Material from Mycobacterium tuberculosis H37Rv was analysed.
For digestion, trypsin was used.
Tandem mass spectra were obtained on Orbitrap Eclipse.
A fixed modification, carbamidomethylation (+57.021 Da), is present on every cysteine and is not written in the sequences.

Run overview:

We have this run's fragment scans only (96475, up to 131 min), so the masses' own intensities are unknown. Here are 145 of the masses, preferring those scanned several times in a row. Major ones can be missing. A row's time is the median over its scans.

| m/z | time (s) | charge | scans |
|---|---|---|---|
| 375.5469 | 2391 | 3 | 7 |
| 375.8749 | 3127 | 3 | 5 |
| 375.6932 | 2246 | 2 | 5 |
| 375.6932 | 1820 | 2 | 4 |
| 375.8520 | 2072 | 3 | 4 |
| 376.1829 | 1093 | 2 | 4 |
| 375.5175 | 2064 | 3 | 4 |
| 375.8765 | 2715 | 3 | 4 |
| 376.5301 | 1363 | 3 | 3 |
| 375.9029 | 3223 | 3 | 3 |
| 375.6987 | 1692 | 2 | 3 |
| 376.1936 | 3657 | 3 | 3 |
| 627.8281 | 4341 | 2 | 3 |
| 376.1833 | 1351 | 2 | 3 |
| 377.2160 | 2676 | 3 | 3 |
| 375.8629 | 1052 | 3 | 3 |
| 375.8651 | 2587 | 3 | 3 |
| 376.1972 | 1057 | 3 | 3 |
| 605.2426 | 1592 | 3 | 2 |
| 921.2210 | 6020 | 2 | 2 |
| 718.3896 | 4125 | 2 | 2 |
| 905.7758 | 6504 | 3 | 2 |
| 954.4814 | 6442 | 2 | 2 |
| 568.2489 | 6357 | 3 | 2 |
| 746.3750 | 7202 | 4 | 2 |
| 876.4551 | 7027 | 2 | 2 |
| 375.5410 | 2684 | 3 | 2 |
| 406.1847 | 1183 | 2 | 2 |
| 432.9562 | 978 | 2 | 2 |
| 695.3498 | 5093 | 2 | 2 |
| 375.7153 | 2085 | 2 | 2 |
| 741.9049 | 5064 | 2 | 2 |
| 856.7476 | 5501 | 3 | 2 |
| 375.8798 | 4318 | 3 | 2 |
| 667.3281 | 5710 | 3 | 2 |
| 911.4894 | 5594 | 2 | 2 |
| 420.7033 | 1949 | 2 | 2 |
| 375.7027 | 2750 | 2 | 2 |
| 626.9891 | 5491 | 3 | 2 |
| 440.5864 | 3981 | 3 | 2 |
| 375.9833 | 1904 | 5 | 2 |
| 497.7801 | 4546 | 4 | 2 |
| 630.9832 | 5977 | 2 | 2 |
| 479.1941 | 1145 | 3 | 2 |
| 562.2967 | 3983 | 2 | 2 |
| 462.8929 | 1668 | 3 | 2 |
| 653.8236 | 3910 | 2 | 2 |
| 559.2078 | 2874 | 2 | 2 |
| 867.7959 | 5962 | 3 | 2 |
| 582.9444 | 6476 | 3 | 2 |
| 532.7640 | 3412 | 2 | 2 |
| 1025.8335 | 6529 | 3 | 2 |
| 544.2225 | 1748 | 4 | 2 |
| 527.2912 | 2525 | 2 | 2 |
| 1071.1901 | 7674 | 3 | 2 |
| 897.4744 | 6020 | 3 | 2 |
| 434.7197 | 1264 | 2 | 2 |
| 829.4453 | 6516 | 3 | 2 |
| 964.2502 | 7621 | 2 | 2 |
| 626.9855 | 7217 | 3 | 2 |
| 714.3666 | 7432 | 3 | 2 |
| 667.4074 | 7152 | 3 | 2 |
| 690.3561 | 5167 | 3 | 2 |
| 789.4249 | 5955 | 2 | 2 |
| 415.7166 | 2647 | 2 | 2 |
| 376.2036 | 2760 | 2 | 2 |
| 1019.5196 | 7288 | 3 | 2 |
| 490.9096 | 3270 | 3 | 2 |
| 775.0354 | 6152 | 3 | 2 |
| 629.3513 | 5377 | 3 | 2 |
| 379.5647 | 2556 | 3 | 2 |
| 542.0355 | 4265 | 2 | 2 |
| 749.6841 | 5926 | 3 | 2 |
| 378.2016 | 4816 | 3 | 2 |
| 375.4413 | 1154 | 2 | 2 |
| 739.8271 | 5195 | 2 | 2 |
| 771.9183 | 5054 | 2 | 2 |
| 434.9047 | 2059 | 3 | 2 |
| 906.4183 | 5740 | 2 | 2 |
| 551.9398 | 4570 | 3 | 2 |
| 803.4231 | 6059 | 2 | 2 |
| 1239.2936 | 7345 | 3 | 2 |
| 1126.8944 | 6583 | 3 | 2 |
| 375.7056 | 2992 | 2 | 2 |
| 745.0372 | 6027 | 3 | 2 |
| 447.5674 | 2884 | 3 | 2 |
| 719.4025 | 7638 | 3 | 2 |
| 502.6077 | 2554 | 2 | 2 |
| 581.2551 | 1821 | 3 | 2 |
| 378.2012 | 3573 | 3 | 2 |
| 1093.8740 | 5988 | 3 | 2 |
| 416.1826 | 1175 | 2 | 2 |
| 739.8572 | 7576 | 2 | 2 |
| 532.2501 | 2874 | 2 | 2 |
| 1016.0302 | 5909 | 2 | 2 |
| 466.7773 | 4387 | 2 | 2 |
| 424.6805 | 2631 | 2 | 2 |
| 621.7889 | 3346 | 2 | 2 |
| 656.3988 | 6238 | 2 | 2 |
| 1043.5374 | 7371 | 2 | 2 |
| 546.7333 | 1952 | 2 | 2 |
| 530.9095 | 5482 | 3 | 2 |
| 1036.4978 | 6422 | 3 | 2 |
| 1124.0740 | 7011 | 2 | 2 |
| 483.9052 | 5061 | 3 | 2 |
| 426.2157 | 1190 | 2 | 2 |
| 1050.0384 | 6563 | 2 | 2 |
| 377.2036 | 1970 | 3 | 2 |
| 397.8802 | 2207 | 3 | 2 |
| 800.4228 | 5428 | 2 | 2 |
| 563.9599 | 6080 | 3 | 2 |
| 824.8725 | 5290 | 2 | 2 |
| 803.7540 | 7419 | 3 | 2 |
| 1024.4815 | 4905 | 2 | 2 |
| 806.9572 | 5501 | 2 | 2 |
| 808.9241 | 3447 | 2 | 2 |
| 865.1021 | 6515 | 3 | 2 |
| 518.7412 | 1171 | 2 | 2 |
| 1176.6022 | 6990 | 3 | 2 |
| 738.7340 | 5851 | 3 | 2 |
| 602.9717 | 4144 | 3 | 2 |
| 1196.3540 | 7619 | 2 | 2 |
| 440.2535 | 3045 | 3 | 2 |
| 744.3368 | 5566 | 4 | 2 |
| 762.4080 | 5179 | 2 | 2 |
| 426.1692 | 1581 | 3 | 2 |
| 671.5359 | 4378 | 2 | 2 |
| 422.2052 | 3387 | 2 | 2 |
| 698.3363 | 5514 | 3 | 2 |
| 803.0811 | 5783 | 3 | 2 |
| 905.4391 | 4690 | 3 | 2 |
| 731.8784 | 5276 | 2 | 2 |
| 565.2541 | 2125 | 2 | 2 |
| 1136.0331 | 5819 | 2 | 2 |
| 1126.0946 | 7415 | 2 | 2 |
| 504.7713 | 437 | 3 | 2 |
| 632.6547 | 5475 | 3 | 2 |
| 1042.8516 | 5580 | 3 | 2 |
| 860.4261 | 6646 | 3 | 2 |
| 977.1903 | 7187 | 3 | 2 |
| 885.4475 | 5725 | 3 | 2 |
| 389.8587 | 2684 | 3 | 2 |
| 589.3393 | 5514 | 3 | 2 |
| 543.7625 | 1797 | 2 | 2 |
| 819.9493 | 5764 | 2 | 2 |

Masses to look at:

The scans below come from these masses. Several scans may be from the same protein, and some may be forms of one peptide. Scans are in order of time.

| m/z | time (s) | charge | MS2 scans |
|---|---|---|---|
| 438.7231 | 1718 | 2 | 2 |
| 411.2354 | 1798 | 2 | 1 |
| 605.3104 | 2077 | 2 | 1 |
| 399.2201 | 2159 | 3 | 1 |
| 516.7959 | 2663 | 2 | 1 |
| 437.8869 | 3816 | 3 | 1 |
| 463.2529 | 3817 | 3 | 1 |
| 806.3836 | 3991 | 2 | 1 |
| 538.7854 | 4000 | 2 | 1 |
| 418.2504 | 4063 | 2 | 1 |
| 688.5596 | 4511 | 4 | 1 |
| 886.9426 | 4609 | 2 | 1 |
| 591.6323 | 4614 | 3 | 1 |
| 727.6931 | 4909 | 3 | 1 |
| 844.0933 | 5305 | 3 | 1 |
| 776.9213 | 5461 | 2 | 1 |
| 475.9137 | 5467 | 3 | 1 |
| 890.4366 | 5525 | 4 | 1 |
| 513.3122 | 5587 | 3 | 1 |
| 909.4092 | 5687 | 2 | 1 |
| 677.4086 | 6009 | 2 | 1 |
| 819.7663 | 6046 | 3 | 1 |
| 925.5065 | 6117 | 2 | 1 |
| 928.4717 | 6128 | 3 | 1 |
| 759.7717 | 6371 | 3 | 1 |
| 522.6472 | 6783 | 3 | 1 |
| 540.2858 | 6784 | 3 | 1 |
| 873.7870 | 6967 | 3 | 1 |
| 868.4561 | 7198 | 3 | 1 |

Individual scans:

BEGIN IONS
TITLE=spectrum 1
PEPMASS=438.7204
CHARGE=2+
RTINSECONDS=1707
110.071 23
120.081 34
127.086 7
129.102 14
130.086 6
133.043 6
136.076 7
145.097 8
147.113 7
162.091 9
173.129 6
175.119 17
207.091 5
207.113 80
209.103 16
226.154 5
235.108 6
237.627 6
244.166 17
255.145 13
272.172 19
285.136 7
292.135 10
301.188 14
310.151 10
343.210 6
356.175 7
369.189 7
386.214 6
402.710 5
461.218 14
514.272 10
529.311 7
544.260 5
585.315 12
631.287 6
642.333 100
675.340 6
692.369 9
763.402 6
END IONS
Peptide: SFGAQNPR, probability 99%
Assigned peaks: 120.081 [F immonium]; 175.119 [y1]; 207.113 [a2]; 235.108 [b2]; 255.145 [y2-NH3]; 272.172 [y2]; 369.189 [y3-NH3]; 386.214 [y3]; 514.272 [y4]; 585.315 [y5]; 642.333 [y6]

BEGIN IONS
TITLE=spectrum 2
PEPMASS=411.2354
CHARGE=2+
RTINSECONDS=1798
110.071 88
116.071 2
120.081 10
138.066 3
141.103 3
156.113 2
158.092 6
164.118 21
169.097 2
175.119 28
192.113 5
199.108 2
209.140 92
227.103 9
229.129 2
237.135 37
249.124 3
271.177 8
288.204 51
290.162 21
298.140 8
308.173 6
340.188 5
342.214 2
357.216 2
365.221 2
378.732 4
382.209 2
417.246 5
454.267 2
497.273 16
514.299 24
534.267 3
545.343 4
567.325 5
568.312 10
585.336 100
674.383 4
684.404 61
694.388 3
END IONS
Peptide: HVAPELR, probability 99%
Assigned peaks: 110.071 [H immonium]; 141.103 [int. AP-CO]; 158.092 [y1-NH3]; 169.097 [int. AP]; 175.119 [y1]; 199.108 [int. PE-CO]; 209.140 [a2]; 227.103 [int. PE]; 237.135 [b2]; 271.177 [y2-NH3]; 288.204 [y2]; 290.162 [b3-H2O]; 298.140 [int. APE]; 308.173 [b3]; 340.188 [int. PEL]; 417.246 [y3]; 497.273 [y4-NH3]; 514.299 [y4]; 534.267 [b5]; 567.325 [y5-H2O]; 568.312 [y5-NH3]; 585.336 [y5]; 684.404 [y6]

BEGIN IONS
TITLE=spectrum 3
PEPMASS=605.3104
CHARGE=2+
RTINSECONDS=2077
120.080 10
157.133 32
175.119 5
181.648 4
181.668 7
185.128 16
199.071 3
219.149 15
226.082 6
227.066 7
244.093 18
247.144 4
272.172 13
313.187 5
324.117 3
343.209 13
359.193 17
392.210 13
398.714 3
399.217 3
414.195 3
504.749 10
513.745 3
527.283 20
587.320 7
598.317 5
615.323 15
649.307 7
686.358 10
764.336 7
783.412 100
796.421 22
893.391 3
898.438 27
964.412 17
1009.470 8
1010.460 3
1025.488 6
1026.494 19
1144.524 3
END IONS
Peptide: LANDPTAPAPDK, probability 90%
Assigned peaks: 157.133 [a2]; 185.128 [b2]; 359.193 [y3]; 398.714 [y8++]; 414.195 [b4]; 527.283 [y5]; 598.317 [y6]; 796.421 [y8]; 1025.488 [y10]
Probably mixed in: AIQDPASGQPAR (2+, m/z 605.81): 175.119 [y1]; 313.187 [b3]; 343.209 [y3]; 615.323 [y6]; 686.358 [y7]; 783.412 [y8]; 898.438 [y9]; 1026.494 [y10]

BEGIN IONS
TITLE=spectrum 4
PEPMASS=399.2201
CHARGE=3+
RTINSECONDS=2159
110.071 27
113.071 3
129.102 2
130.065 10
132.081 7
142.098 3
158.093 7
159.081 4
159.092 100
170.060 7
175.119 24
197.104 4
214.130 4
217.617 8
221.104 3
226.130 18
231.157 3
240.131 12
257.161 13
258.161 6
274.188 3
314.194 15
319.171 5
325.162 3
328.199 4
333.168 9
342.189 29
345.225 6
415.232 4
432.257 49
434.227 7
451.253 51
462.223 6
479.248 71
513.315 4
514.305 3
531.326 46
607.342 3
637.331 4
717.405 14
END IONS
Peptide: RGQHWVSAVR, probability 99%
Assigned peaks: 110.071 [H immonium]; 158.093 [y1-NH3]; 159.092 [W immonium]; 175.119 [y1]; 197.104 [b2-NH3]; 214.130 [b2]; 257.161 [y2-NH3]; 274.188 [y2]; 314.194 [a3]; 325.162 [b3-NH3]; 328.199 [y3-NH3]; 333.168 [b5++]; 342.189 [b3]; 345.225 [y3]; 415.232 [y4-NH3]; 432.257 [y4]; 451.253 [a4]; 462.223 [b4-NH3]; 479.248 [b4]; 513.315 [y5-H2O]; 531.326 [y5]; 717.405 [y6]

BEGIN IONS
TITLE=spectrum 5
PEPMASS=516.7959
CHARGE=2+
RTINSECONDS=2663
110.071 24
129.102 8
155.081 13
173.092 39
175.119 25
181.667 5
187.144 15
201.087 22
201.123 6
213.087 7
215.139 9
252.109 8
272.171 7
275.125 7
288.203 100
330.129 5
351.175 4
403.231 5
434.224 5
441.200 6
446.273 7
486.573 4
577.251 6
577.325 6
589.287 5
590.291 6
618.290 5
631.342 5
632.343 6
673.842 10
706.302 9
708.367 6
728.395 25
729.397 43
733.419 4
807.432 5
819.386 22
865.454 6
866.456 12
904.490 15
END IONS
Peptide: KPVYDAALR, probability 99%
Assigned peaks: 175.119 [y1]; 288.203 [y2]; 708.367 [y6]; 807.432 [y7]; 904.490 [y8]
Probably mixed in: AEEVNHHPDIDIR (3+, m/z 515.59): 201.087 [b2]; 330.129 [b3]; 403.231 [y3]; 631.342 [y5]; 728.395 [y6]; 865.454 [y7]

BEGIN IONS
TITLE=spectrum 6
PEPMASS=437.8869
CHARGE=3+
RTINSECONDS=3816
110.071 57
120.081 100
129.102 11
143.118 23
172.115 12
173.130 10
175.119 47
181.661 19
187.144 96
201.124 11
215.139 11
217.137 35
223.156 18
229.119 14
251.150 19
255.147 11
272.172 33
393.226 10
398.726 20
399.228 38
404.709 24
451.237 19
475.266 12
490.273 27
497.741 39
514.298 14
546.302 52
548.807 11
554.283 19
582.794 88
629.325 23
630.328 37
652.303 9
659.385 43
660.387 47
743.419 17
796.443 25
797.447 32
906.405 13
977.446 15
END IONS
Peptide: FGIADRFENSR, probability 99%
Assigned peaks: 120.081 [F immonium]; 175.119 [y1]; 404.709 [y6++]; 497.741 [y8++]; 554.283 [y9++]; 582.794 [y10++]; 652.303 [y5]; 906.405 [y7-NH3]; 977.446 [y8-NH3]

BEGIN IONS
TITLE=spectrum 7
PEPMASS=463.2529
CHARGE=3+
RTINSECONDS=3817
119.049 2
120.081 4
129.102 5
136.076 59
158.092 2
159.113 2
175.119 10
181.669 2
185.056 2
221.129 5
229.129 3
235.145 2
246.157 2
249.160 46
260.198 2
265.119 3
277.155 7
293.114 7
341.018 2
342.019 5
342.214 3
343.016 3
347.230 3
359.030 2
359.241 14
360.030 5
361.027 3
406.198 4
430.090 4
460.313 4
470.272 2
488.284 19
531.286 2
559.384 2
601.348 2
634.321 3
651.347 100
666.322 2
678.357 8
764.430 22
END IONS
Peptide: DDAKGPSASVLSLK, probability 90%
Assigned peaks: 129.102 [y1-H2O]; 260.198 [y2]; 347.230 [y3]; 460.313 [y4]; 559.384 [y5]
Probably mixed in: YLYEIAR (2+, m/z 464.25): 175.119 [y1]; 246.157 [y2]; 277.155 [b2]; 359.241 [y3]; 488.284 [y4]; 651.347 [y5]; 764.430 [y6]

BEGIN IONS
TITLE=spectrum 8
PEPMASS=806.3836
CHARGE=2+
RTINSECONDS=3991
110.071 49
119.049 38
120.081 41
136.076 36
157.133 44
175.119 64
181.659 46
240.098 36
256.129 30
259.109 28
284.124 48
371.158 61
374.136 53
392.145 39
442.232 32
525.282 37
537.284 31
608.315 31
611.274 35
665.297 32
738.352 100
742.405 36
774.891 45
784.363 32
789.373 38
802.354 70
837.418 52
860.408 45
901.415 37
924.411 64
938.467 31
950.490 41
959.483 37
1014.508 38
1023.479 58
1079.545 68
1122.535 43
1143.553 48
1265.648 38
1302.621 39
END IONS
Peptide: no peptide assigned

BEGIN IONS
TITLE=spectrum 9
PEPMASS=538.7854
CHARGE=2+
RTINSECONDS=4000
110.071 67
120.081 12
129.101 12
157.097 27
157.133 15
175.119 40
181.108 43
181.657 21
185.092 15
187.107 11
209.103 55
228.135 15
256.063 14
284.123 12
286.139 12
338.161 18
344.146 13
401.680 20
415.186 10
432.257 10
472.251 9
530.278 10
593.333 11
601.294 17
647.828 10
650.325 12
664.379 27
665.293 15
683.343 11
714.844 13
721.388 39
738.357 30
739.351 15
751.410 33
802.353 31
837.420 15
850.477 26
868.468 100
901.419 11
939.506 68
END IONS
Peptide: HAFGASFLAR, probability 99%
Assigned peaks: 110.071 [H immonium]; 120.081 [F immonium]; 175.119 [y1]; 181.108 [a2]; 209.103 [b2]; 338.161 [b3-H2O]; 530.278 [parent-NH3++]; 664.379 [y6]; 868.468 [y8]; 939.506 [y9]

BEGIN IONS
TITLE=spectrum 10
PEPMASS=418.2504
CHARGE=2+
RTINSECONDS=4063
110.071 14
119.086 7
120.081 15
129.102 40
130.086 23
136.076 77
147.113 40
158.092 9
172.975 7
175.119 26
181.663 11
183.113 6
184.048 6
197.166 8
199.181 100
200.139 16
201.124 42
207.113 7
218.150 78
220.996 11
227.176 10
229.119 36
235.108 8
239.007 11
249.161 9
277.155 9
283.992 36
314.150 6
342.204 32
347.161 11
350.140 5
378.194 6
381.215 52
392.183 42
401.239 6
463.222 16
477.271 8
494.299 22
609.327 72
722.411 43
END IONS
Peptide: LLDLYAK, probability 99%
Assigned peaks: 129.102 [y1-H2O]; 130.086 [y1-NH3]; 136.076 [Y immonium]; 147.113 [y1]; 199.181 [a2]; 200.139 [y2-H2O]; 201.124 [y2-NH3]; 207.113 [int. YA-CO]; 218.150 [y2]; 227.176 [b2]; 229.119 [int. LD]; 235.108 [int. YA]; 249.161 [int. LY-CO]; 277.155 [int. LY]; 342.204 [b3]; 381.215 [y3]; 392.183 [int. DLY]; 463.222 [int. DLYA]; 477.271 [y4-NH3]; 494.299 [y4]; 609.327 [y5]; 722.411 [y6]

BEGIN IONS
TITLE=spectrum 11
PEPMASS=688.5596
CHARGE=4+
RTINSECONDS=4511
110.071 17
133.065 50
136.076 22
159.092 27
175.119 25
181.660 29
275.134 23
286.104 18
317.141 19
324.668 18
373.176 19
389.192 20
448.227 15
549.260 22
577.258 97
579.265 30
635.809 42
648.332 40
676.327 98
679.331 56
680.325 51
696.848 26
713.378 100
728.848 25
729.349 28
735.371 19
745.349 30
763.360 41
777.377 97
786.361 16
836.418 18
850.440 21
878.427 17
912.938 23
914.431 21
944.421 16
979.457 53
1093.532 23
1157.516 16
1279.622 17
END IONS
Peptide: CRPYVSTDSNDWLNEHPGMAVM[Oxidation]R, probability 55% or CRPYVSTDSNDWLNEHPGM[Oxidation]AVMR, probability 40%
The doubt is over which residue is modified.
Assigned peaks for the leading candidate: 110.071 [H immonium]; 136.076 [Y immonium]; 159.092 [W immonium]; 175.119 [y1]; 317.141 [b2]; 373.176 [b6-H2O++]; 389.192 [y7++]; 549.260 [a4]; 577.258 [b4]; 579.265 [y10++]; 635.809 [y11++]; 648.332 [a5]; 676.327 [b5]; 680.325 [y6]; 696.848 [y12-CH4SO++]; 713.378 [y7-CH4SO]; 728.848 [y12++]; 729.349 [y12++ iso1]; 745.349 [b6-H2O]; 763.360 [b6]; 777.377 [y7]; 786.361 [y13++]; 850.440 [y8-CH4SO]; 914.431 [y8]; 944.421 [y16++]; 1093.532 [y10-CH4SO]; 1157.516 [y10]

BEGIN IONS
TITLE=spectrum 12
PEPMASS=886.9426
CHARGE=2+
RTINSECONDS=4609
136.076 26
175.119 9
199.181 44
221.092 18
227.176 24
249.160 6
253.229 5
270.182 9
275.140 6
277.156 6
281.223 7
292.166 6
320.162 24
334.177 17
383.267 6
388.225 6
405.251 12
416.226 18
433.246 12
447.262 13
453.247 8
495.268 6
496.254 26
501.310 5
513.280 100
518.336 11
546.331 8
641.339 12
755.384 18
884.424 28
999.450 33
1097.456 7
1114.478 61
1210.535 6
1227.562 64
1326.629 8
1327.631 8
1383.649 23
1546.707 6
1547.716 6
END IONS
Peptide: LLYGVIDDENQPPGSR, probability 99%
Assigned peaks: 136.076 [Y immonium]; 175.119 [y1]; 199.181 [a2]; 221.092 [int. YG]; 227.176 [b2]; 249.160 [int. LY-CO]; 270.182 [int. GVI]; 277.156 [int. LY]; 320.162 [int. YGV]; 334.177 [int. LYG]; 416.226 [y4]; 433.246 [int. LYGV]; 447.262 [b4]; 495.268 [y5-H2O]; 496.254 [y5-NH3]; 513.280 [y5]; 518.336 [a5]; 546.331 [b5]; 641.339 [y6]; 755.384 [y7]; 884.424 [y8]; 999.450 [y9]; 1097.456 [y10-NH3]; 1114.478 [y10]; 1210.535 [y11-NH3]; 1227.562 [y11]; 1326.629 [y12]; 1327.631 [y12 iso1]; 1383.649 [y13]; 1546.707 [y14]; 1547.716 [y14 iso1]

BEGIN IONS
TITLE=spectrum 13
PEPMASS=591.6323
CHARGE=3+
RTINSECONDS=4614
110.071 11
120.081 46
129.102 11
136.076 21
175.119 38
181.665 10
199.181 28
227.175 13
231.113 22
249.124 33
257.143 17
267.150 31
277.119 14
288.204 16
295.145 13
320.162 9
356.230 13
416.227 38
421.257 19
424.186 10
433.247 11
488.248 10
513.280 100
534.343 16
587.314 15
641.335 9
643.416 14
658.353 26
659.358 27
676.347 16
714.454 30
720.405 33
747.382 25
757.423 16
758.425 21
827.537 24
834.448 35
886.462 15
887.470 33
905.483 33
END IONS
Same neutral mass as scan 12, at another charge and at about the same time. The peaks in common include scan 12's b2, y1, y4, y5 and y6.
Peptide: LLYGVIDDENQPPGSR, probability 90%
Assigned peaks: 136.076 [Y immonium]; 175.119 [y1]; 199.181 [a2]; 227.175 [b2]; 257.143 [y5++]; 320.162 [int. YGV]; 416.227 [y4]; 433.247 [int. LYGV]; 513.280 [y5]; 641.335 [y6]
Probably mixed in: FFEVAVTPDR (2+, m/z 590.80): 295.145 [b2]; 424.186 [b3]; 488.248 [y4]; 587.314 [y5]; 658.353 [y6]; 757.423 [y7]; 886.462 [y8]

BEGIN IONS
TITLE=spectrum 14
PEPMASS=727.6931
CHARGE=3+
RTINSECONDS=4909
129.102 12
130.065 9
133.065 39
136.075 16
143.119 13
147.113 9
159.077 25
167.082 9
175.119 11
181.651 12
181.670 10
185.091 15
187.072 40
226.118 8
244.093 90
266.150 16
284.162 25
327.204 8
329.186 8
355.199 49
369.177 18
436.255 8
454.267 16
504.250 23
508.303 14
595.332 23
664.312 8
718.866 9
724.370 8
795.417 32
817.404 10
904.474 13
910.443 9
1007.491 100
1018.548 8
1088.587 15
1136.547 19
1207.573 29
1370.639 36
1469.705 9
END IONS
Peptide: unassigned
Seems to contain ions of: DAGLPSVAVYAEPDAESPHVR (3+, m/z 727.36): 175.119 [y1]; 187.072 [b2]; 244.093 [b3]; 595.332 [y5]; 724.370 [y6]; 910.443 [y8]; 1007.491 [y9]; 1207.573 [y11]; 1370.639 [y12]; 1469.705 [y13]

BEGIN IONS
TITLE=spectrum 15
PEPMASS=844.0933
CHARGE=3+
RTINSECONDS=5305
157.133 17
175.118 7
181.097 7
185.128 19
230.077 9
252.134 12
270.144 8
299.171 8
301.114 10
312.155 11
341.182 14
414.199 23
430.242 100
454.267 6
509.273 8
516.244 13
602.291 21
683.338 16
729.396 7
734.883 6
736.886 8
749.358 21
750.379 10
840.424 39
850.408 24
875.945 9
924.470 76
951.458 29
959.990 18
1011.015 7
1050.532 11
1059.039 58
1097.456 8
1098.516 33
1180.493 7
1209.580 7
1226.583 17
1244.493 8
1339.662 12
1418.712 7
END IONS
Against scan 3, this peptide measures about 1320.65 Da heavier. The peaks in common include that scan's b2 and b4. Shifted by that mass, divided by the ion's charge: scan 3's y8++ to 1059.039 (y20++ here).
Peptide: LANDPTAPAPDKLQFTTFGDPTGR, probability 99%
Assigned peaks: 157.133 [a2]; 175.118 [y1]; 185.128 [b2]; 230.077 [int. ND]; 252.134 [int. PTA-H2O]; 270.144 [int. PTA]; 299.171 [b3]; 301.114 [int. AND]; 341.182 [int. PDK]; 414.199 [b4]; 430.242 [y4]; 454.267 [int. PDKL]; 509.273 [int. PAPDK]; 602.291 [y6]; 683.338 [b7]; 729.396 [int. PDKLQF]; 749.358 [y7]; 840.424 [y15++]; 850.408 [y8]; 875.945 [y16++]; 924.470 [y17++]; 951.458 [y9]; 959.990 [y18++]; 1050.532 [y20-NH3++]; 1059.039 [y20++]; 1098.516 [y10]; 1226.583 [y11]; 1339.662 [y12]

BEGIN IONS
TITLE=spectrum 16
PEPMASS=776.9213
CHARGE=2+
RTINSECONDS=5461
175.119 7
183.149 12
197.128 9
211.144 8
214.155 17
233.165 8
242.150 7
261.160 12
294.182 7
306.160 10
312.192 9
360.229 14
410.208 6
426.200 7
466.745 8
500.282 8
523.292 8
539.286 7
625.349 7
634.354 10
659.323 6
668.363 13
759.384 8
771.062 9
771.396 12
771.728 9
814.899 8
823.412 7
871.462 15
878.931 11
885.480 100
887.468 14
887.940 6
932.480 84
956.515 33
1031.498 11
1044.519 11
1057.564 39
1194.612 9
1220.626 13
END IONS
Peptide: GLDPLTAPGSIVEGAR, probability 90%
Assigned peaks: 175.119 [y1]; 294.182 [int. PLT-H2O]; 312.192 [int. PLT]; 625.349 [y13-H2O++]; 634.354 [y13++]; 668.363 [b7]; 771.396 [y8-NH3]; 885.480 [y9]; 956.515 [y10]; 1057.564 [y11]
Probably mixed in: FLVYVPGASSTGISR (2+, m/z 777.42): 261.160 [b2]; 360.229 [b3]; 523.292 [b4]; 932.480 [y10]; 1194.612 [y12]

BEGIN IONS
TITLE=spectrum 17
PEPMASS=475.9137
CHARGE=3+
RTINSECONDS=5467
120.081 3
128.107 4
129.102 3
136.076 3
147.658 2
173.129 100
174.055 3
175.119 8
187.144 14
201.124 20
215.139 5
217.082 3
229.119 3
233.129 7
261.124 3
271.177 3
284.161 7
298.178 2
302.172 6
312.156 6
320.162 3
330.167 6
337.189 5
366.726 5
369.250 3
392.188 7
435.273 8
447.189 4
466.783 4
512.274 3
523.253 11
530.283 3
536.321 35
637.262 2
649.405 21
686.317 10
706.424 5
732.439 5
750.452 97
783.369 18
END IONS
Peptide: TVLDTLPYGEW[Trp->Kynurenin]K, probability 90%
Assigned peaks: 129.102 [y1-H2O]; 136.076 [Y immonium]; 173.129 [a2]; 201.124 [b2]; 312.156 [int. LDT-H2O]; 320.162 [y2-NH3]; 330.167 [int. LDT]; 337.189 [y2]; 392.188 [y6++]; 447.189 [int. PYGE]; 512.274 [b5-H2O]; 523.253 [y4]; 530.283 [b5]; 637.262 [int. PYGEW[Trp->Kynurenin]]; 686.317 [y5]; 783.369 [y6]

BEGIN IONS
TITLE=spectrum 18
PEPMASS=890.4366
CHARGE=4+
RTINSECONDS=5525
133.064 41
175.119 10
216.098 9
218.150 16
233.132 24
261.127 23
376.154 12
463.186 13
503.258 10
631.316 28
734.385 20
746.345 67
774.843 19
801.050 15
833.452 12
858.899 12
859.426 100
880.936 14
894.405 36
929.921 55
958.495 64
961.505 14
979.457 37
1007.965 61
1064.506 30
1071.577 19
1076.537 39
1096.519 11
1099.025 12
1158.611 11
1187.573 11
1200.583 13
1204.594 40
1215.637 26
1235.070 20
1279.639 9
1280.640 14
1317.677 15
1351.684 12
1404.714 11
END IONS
Peptide: DGTNSLDNAIHHGTDPAAAVGLSQGSLVLDQEQAR at M+1, probability 90%
Assigned peaks: 175.119 [y1]; 216.098 [int. TN]; 503.258 [y4]; 631.316 [y5]; 746.345 [y6]; 774.843 [b15++]; 859.426 [y7]; 894.405 [b18++]; 929.921 [b19++]; 958.495 [y8]; 979.457 [b20++]; 1007.965 [b21++]; 1064.506 [b22++]; 1071.577 [y9]; 1099.025 [b23-H2O++]; 1158.611 [y10]; 1215.637 [y11]; 1235.070 [b26-H2O++]

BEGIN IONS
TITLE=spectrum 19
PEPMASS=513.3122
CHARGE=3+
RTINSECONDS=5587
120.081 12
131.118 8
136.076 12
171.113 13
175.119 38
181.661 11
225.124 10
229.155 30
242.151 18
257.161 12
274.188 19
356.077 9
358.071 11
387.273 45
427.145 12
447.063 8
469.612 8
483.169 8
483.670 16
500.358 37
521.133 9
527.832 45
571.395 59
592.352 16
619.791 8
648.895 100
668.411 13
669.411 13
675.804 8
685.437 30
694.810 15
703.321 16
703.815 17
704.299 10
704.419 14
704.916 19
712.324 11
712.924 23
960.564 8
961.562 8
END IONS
Peptide: IQLEPVRPFVALR, probability 90%
Assigned peaks: 120.081 [F immonium]; 175.119 [y1]; 225.124 [b2-NH3]; 242.151 [b2]; 527.832 [y9++]; 592.352 [y10++]; 648.895 [y11++]; 712.924 [y12++]

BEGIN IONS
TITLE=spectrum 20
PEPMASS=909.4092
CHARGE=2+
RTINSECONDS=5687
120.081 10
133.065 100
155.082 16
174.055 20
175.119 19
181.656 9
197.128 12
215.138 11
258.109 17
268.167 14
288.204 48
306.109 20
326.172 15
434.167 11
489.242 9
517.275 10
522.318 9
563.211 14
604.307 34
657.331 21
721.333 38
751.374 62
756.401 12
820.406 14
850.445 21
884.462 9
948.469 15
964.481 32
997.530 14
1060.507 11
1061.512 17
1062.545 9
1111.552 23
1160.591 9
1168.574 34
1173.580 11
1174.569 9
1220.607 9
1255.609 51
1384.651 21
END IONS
Peptide: SW[Dioxidation]QESGFNVFSGGDLR, probability 90%
Assigned peaks: 120.081 [F immonium]; 175.119 [y1]; 258.109 [int. QE]; 288.204 [y2]; 306.109 [b2]; 434.167 [b3]; 517.275 [y5]; 563.211 [b4]; 604.307 [y6]; 751.374 [y7]; 850.445 [y8]; 964.481 [y9]; 1111.552 [y10]; 1168.574 [y11]; 1255.609 [y12]; 1384.651 [y13]

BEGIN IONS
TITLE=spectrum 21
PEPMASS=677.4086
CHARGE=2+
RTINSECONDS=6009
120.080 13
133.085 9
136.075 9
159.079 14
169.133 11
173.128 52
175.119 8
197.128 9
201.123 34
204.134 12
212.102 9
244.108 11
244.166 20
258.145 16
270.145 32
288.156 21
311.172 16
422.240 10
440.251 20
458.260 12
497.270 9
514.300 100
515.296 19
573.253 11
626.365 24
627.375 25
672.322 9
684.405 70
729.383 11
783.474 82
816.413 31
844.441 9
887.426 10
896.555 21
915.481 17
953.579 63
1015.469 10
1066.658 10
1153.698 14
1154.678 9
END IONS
Peptide: SLSLGIVGLPNVGK, probability 99%
Assigned peaks: 173.128 [a2]; 201.123 [b2]; 204.134 [y2]; 212.102 [int. PN]; 258.145 [int. SLG]; 270.145 [b3-H2O]; 288.156 [b3]; 311.172 [int. PNV]; 440.251 [b5-H2O]; 458.260 [b5]; 497.270 [y5-NH3]; 514.300 [y5]; 627.375 [y6]; 684.405 [y7]; 783.474 [y8]; 896.555 [y9]; 953.579 [y10]; 1066.658 [y11]; 1153.698 [y12]
Probably mixed in: VTQDEVVDEVVSDVAEAPK (3+, m/z 677.00): 244.166 [y2]; 573.253 [b5]; 672.322 [b6]; 729.383 [y7]; 816.413 [y8]; 915.481 [y9]

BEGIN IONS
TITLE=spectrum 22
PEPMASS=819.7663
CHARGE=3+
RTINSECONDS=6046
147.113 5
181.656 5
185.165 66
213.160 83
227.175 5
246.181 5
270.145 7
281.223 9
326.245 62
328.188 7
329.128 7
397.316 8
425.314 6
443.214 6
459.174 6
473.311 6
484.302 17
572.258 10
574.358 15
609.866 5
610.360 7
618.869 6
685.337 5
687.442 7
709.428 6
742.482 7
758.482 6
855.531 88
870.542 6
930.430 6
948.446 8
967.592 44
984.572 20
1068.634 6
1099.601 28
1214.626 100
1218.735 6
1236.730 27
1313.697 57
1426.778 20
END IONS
Peptide: TAGSGEAW[Trp->Kynurenin]LAICPATPQLVQVGVK, probability 35%
Assigned peaks: 147.113 [y1]; 246.181 [y2]; 484.302 [y9++]; 609.866 [y12-H2O++]; 610.360 [y12-NH3++]; 618.869 [y12++]; 742.482 [y7]; 870.542 [y8]; 930.430 [b10-H2O]; 948.446 [b10]; 967.592 [y9]; 1068.634 [y10]; 1236.730 [y12]

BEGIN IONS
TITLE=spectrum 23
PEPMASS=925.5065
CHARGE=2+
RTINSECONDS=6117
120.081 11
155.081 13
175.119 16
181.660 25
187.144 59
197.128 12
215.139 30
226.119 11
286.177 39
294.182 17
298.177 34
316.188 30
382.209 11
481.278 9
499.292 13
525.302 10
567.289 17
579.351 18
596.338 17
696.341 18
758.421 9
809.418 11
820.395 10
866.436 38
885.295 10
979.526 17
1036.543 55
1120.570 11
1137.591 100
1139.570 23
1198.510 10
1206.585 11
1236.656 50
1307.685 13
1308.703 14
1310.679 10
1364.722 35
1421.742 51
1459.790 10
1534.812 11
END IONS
Peptide: TITLGGAVTGLGIESASFR, probability 99%
Assigned peaks: 120.081 [F immonium]; 175.119 [y1]; 187.144 [a2]; 197.128 [b2-H2O]; 215.139 [b2]; 298.177 [b3-H2O]; 316.188 [b3]; 525.302 [b6-H2O]; 567.289 [y5]; 596.338 [b7-H2O]; 696.341 [y6]; 809.418 [y7]; 866.436 [y8]; 979.526 [y9]; 1036.543 [y10]; 1120.570 [y11-NH3]; 1137.591 [y11]; 1236.656 [y12]; 1307.685 [y13]; 1364.722 [y14]; 1421.742 [y15]; 1534.812 [y16]

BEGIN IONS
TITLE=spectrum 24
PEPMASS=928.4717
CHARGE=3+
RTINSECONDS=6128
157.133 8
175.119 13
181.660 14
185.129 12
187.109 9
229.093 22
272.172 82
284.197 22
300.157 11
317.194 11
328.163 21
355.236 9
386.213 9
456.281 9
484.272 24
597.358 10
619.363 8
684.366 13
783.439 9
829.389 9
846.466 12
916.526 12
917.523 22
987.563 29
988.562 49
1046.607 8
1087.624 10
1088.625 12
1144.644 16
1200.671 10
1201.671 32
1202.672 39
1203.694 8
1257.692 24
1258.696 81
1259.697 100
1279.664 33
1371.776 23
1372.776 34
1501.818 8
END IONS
Peptide: NNVVAANYPFATIEPNEGVVSLPDPR, probability 90%
Assigned peaks: 175.119 [y1]; 229.093 [b2]; 272.172 [y2]; 328.163 [b3]; 684.366 [y6]; 783.439 [y7]; 829.389 [b8-NH3]; 1279.664 [y12]

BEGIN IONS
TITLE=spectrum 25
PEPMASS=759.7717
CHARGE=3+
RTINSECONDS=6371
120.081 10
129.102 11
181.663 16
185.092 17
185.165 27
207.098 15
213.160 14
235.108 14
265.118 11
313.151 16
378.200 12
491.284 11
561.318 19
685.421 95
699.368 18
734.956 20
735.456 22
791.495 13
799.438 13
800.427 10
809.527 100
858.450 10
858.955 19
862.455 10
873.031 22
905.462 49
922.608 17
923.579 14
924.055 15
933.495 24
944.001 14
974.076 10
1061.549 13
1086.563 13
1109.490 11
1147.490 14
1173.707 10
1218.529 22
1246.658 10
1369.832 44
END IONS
Peptide: GATTTTYLVPVNHLPLTLPLR, probability 90%
Assigned peaks: 185.165 [int. LV-CO]; 213.160 [int. LV]; 265.118 [int. TY]; 313.151 [b4-H2O]; 378.200 [int. TYL]; 561.318 [int. PVNHL]; 685.421 [y12++]; 734.956 [y13++]; 735.456 [y13++ iso1]; 791.495 [y14++]; 809.527 [y7]; 873.031 [y15++]; 922.608 [y8]; 974.076 [y17++]; 1173.707 [y10]; 1369.832 [y12]
Probably mixed in: LPPQYTVFGTIQADGLTTLDK (3+, m/z 760.07): 799.438 [b7]; 862.455 [y8]; 933.495 [y9]; 1061.549 [y10]

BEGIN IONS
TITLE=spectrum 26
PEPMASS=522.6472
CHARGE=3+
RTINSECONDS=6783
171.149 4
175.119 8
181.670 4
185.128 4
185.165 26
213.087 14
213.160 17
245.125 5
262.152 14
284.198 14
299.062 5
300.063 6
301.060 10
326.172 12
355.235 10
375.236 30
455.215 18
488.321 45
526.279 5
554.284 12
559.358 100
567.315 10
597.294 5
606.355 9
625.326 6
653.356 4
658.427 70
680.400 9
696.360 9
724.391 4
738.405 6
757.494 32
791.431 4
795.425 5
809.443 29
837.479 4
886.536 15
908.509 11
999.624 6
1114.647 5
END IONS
Peptide: VLAAPDLEVVALLSR, probability 99%
Assigned peaks: 175.119 [y1]; 185.128 [int. LA]; 185.165 [a2]; 213.087 [int. PD]; 213.160 [b2]; 245.125 [y2-NH3]; 262.152 [y2]; 284.198 [b3]; 326.172 [int. PDL]; 355.235 [b4]; 375.236 [y3]; 455.215 [int. PDLE]; 488.321 [y4]; 554.284 [int. PDLEV]; 559.358 [y5]; 567.315 [b6]; 606.355 [y11++]; 653.356 [int. PDLEVV]; 658.427 [y6]; 680.400 [b7]; 757.494 [y7]; 791.431 [b8-H2O]; 809.443 [b8]; 886.536 [y8]; 908.509 [b9]; 999.624 [y9]; 1114.647 [y10]

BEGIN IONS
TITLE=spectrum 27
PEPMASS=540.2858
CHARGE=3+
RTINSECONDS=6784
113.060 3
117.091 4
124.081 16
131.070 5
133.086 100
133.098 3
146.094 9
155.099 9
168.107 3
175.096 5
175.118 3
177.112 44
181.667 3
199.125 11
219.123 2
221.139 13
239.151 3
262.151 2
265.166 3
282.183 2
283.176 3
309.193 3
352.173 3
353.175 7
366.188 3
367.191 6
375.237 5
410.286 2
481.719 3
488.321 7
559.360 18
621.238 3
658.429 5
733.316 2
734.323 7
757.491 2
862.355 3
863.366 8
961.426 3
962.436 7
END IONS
Peptide: VLAAPDLEVVALLSR with an iron(III) ion in place of three protons (+52.911 Da) (unlocalised), probability 40%
Assigned peaks: 175.118 [y1]; 262.151 [y2]; 375.237 [y3]; 488.321 [y4]; 559.360 [y5]; 658.429 [y6]; 733.316 [b7]; 757.491 [y7]; 862.355 [b8]; 961.426 [b9]

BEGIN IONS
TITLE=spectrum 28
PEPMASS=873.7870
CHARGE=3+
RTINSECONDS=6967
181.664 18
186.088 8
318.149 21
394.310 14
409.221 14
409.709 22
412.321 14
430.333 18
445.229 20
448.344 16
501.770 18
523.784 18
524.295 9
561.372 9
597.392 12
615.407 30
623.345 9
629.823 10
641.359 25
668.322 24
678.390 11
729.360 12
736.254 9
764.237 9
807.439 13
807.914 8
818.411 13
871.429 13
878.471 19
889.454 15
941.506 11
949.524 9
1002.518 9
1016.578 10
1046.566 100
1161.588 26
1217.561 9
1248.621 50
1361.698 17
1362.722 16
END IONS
Peptide: M[Oxidation]GISAATVAALGQALSDPAAEVAVYAR, probability 99%
Assigned peaks: 186.088 [int. GQ]; 318.149 [b3]; 409.221 [y3]; 523.784 [y10++]; 678.390 [y6]; 729.360 [b8-H2O]; 807.439 [y7]; 818.411 [b9]; 871.429 [b10-H2O]; 878.471 [y8]; 889.454 [b10]; 949.524 [y9]; 1002.518 [b11]; 1046.566 [y10]; 1161.588 [y11]; 1248.621 [y12]; 1361.698 [y13]

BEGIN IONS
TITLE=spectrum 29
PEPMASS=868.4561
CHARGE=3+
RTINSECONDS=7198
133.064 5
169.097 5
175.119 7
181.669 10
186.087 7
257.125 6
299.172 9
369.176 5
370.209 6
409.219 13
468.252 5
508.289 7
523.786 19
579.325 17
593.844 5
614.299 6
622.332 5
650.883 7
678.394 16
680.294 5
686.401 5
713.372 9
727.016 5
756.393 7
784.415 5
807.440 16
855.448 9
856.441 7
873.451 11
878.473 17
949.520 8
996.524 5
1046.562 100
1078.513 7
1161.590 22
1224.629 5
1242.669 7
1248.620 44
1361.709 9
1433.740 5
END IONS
Relative to scan 28, this peptide measures about 15.99 Da lighter. The peaks in common include that scan's y7, y8, y9, y10, y10++, y11, y12 and y13. Shifted by that mass: scan 28's b10 to 873.451.
Peptide: MGISAATVAALGQALSDPAAEVAVYAR, probability 99%
Assigned peaks: 169.097 [int. PA]; 175.119 [y1]; 186.087 [int. GQ]; 257.125 [int. GQA]; 299.172 [int. LGQ]; 369.176 [int. PAAE]; 370.209 [int. ALGQ]; 409.219 [y3]; 508.289 [y4]; 523.786 [y10++]; 579.325 [y5]; 614.299 [b7-H2O]; 678.394 [y6]; 713.372 [b8-H2O]; 807.440 [y7]; 855.448 [b10-H2O]; 873.451 [b10]; 878.473 [y8]; 949.520 [y9]; 1046.562 [y10]; 1161.590 [y11]; 1248.620 [y12]; 1361.709 [y13]

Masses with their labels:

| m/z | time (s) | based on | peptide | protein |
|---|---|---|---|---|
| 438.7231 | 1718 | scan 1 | SFGAQNPR | Delta(24)-sterol reductase (O69686) |
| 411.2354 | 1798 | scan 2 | HVAPELR | espG5 |
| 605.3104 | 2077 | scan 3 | LANDPTAPAPDK | chp2 |
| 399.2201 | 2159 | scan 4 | RGQHWVSAVR | espG5 |
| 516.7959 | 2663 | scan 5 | KPVYDAALR | ychF |
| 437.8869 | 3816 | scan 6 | FGIADRFENSR | Delta(24)-sterol reductase (O69686) |
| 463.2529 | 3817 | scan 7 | DDAKGPSASVLSLK | espG5 |
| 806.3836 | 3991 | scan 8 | unlabelled | - |
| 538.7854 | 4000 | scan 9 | HAFGASFLAR | chp2 |
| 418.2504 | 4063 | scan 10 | LLDLYAK | Delta(24)-sterol reductase (O69686) |
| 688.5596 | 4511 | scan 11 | CRPYVSTDSNDWLNEHPGMAVM[Oxidation]R (site uncertain) | espG5 |
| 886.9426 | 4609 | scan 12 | LLYGVIDDENQPPGSR | espG5 |
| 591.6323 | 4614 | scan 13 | LLYGVIDDENQPPGSR | espG5 |
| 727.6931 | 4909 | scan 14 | unlabelled | - |
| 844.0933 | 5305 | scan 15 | LANDPTAPAPDKLQFTTFGDPTGR | chp2 |
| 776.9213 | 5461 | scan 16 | GLDPLTAPGSIVEGAR | chp2 |
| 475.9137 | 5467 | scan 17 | TVLDTLPYGEW[Trp->Kynurenin]K | espG5 |
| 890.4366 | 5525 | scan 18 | DGTNSLDNAIHHGTDPAAAVGLSQGSLVLDQEQAR at M+1 | chp2 |
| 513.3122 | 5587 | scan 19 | IQLEPVRPFVALR | Delta(24)-sterol reductase (O69686) |
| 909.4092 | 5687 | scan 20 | SW[Dioxidation]QESGFNVFSGGDLR | espG5 |
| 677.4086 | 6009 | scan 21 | SLSLGIVGLPNVGK | ychF |
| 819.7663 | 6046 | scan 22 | TAGSGEAW[Trp->Kynurenin]LAICPATPQLVQVGVK (only a guess) | espG5, if the peptide is right |
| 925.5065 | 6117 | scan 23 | TITLGGAVTGLGIESASFR | Delta(24)-sterol reductase (O69686) |
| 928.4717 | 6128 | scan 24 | NNVVAANYPFATIEPNEGVVSLPDPR | ychF |
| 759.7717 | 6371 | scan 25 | GATTTTYLVPVNHLPLTLPLR | chp2 |
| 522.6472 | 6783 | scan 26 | VLAAPDLEVVALLSR | espG5 |
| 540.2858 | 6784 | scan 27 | VLAAPDLEVVALLSR and an iron(III) ion in place of three protons (+52.911 Da), position not fixed by the fragments (only a guess) | espG5, if the peptide is right |
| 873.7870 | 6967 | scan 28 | M[Oxidation]GISAATVAALGQALSDPAAEVAVYAR | espG5 |
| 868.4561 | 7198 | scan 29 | MGISAATVAALGQALSDPAAEVAVYAR | espG5 |

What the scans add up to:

- Scans 1, 6, 10, 19 and 23: 5 peptides of Delta(24)-sterol reductase (Rv3719, O69686). These scans cover residues 112-130, 180-192, 290-297, 322-332 and 459-465 of its 470 residues.
- Scans 2, 4, 7, 11, 12, 13, 17, 20, 26, 28 and 29: 9 peptides of ESX-5 secretion-associated protein EspG5 (espG5, O53943). These scans cover residues 28-57, 77-91, 94-109, 123-132, 185-200, 202-228, 232-245 and 284-295 of its 300 residues. Scans 22 and 27 may belong here too.
- Scans 3, 9, 15, 16, 18 and 25: 6 peptides of Diacyltrehalose acyltransferase Chp2 (chp2, O50440). These scans cover residues 119-187, 272-292 and 334-349 of its 359 residues.
- Scans 5, 21 and 24: 3 peptides of Ribosome-binding ATPase YchF (ychF, O53459). These scans cover residues 2-15, 25-50 and 158-166 of its 357 residues.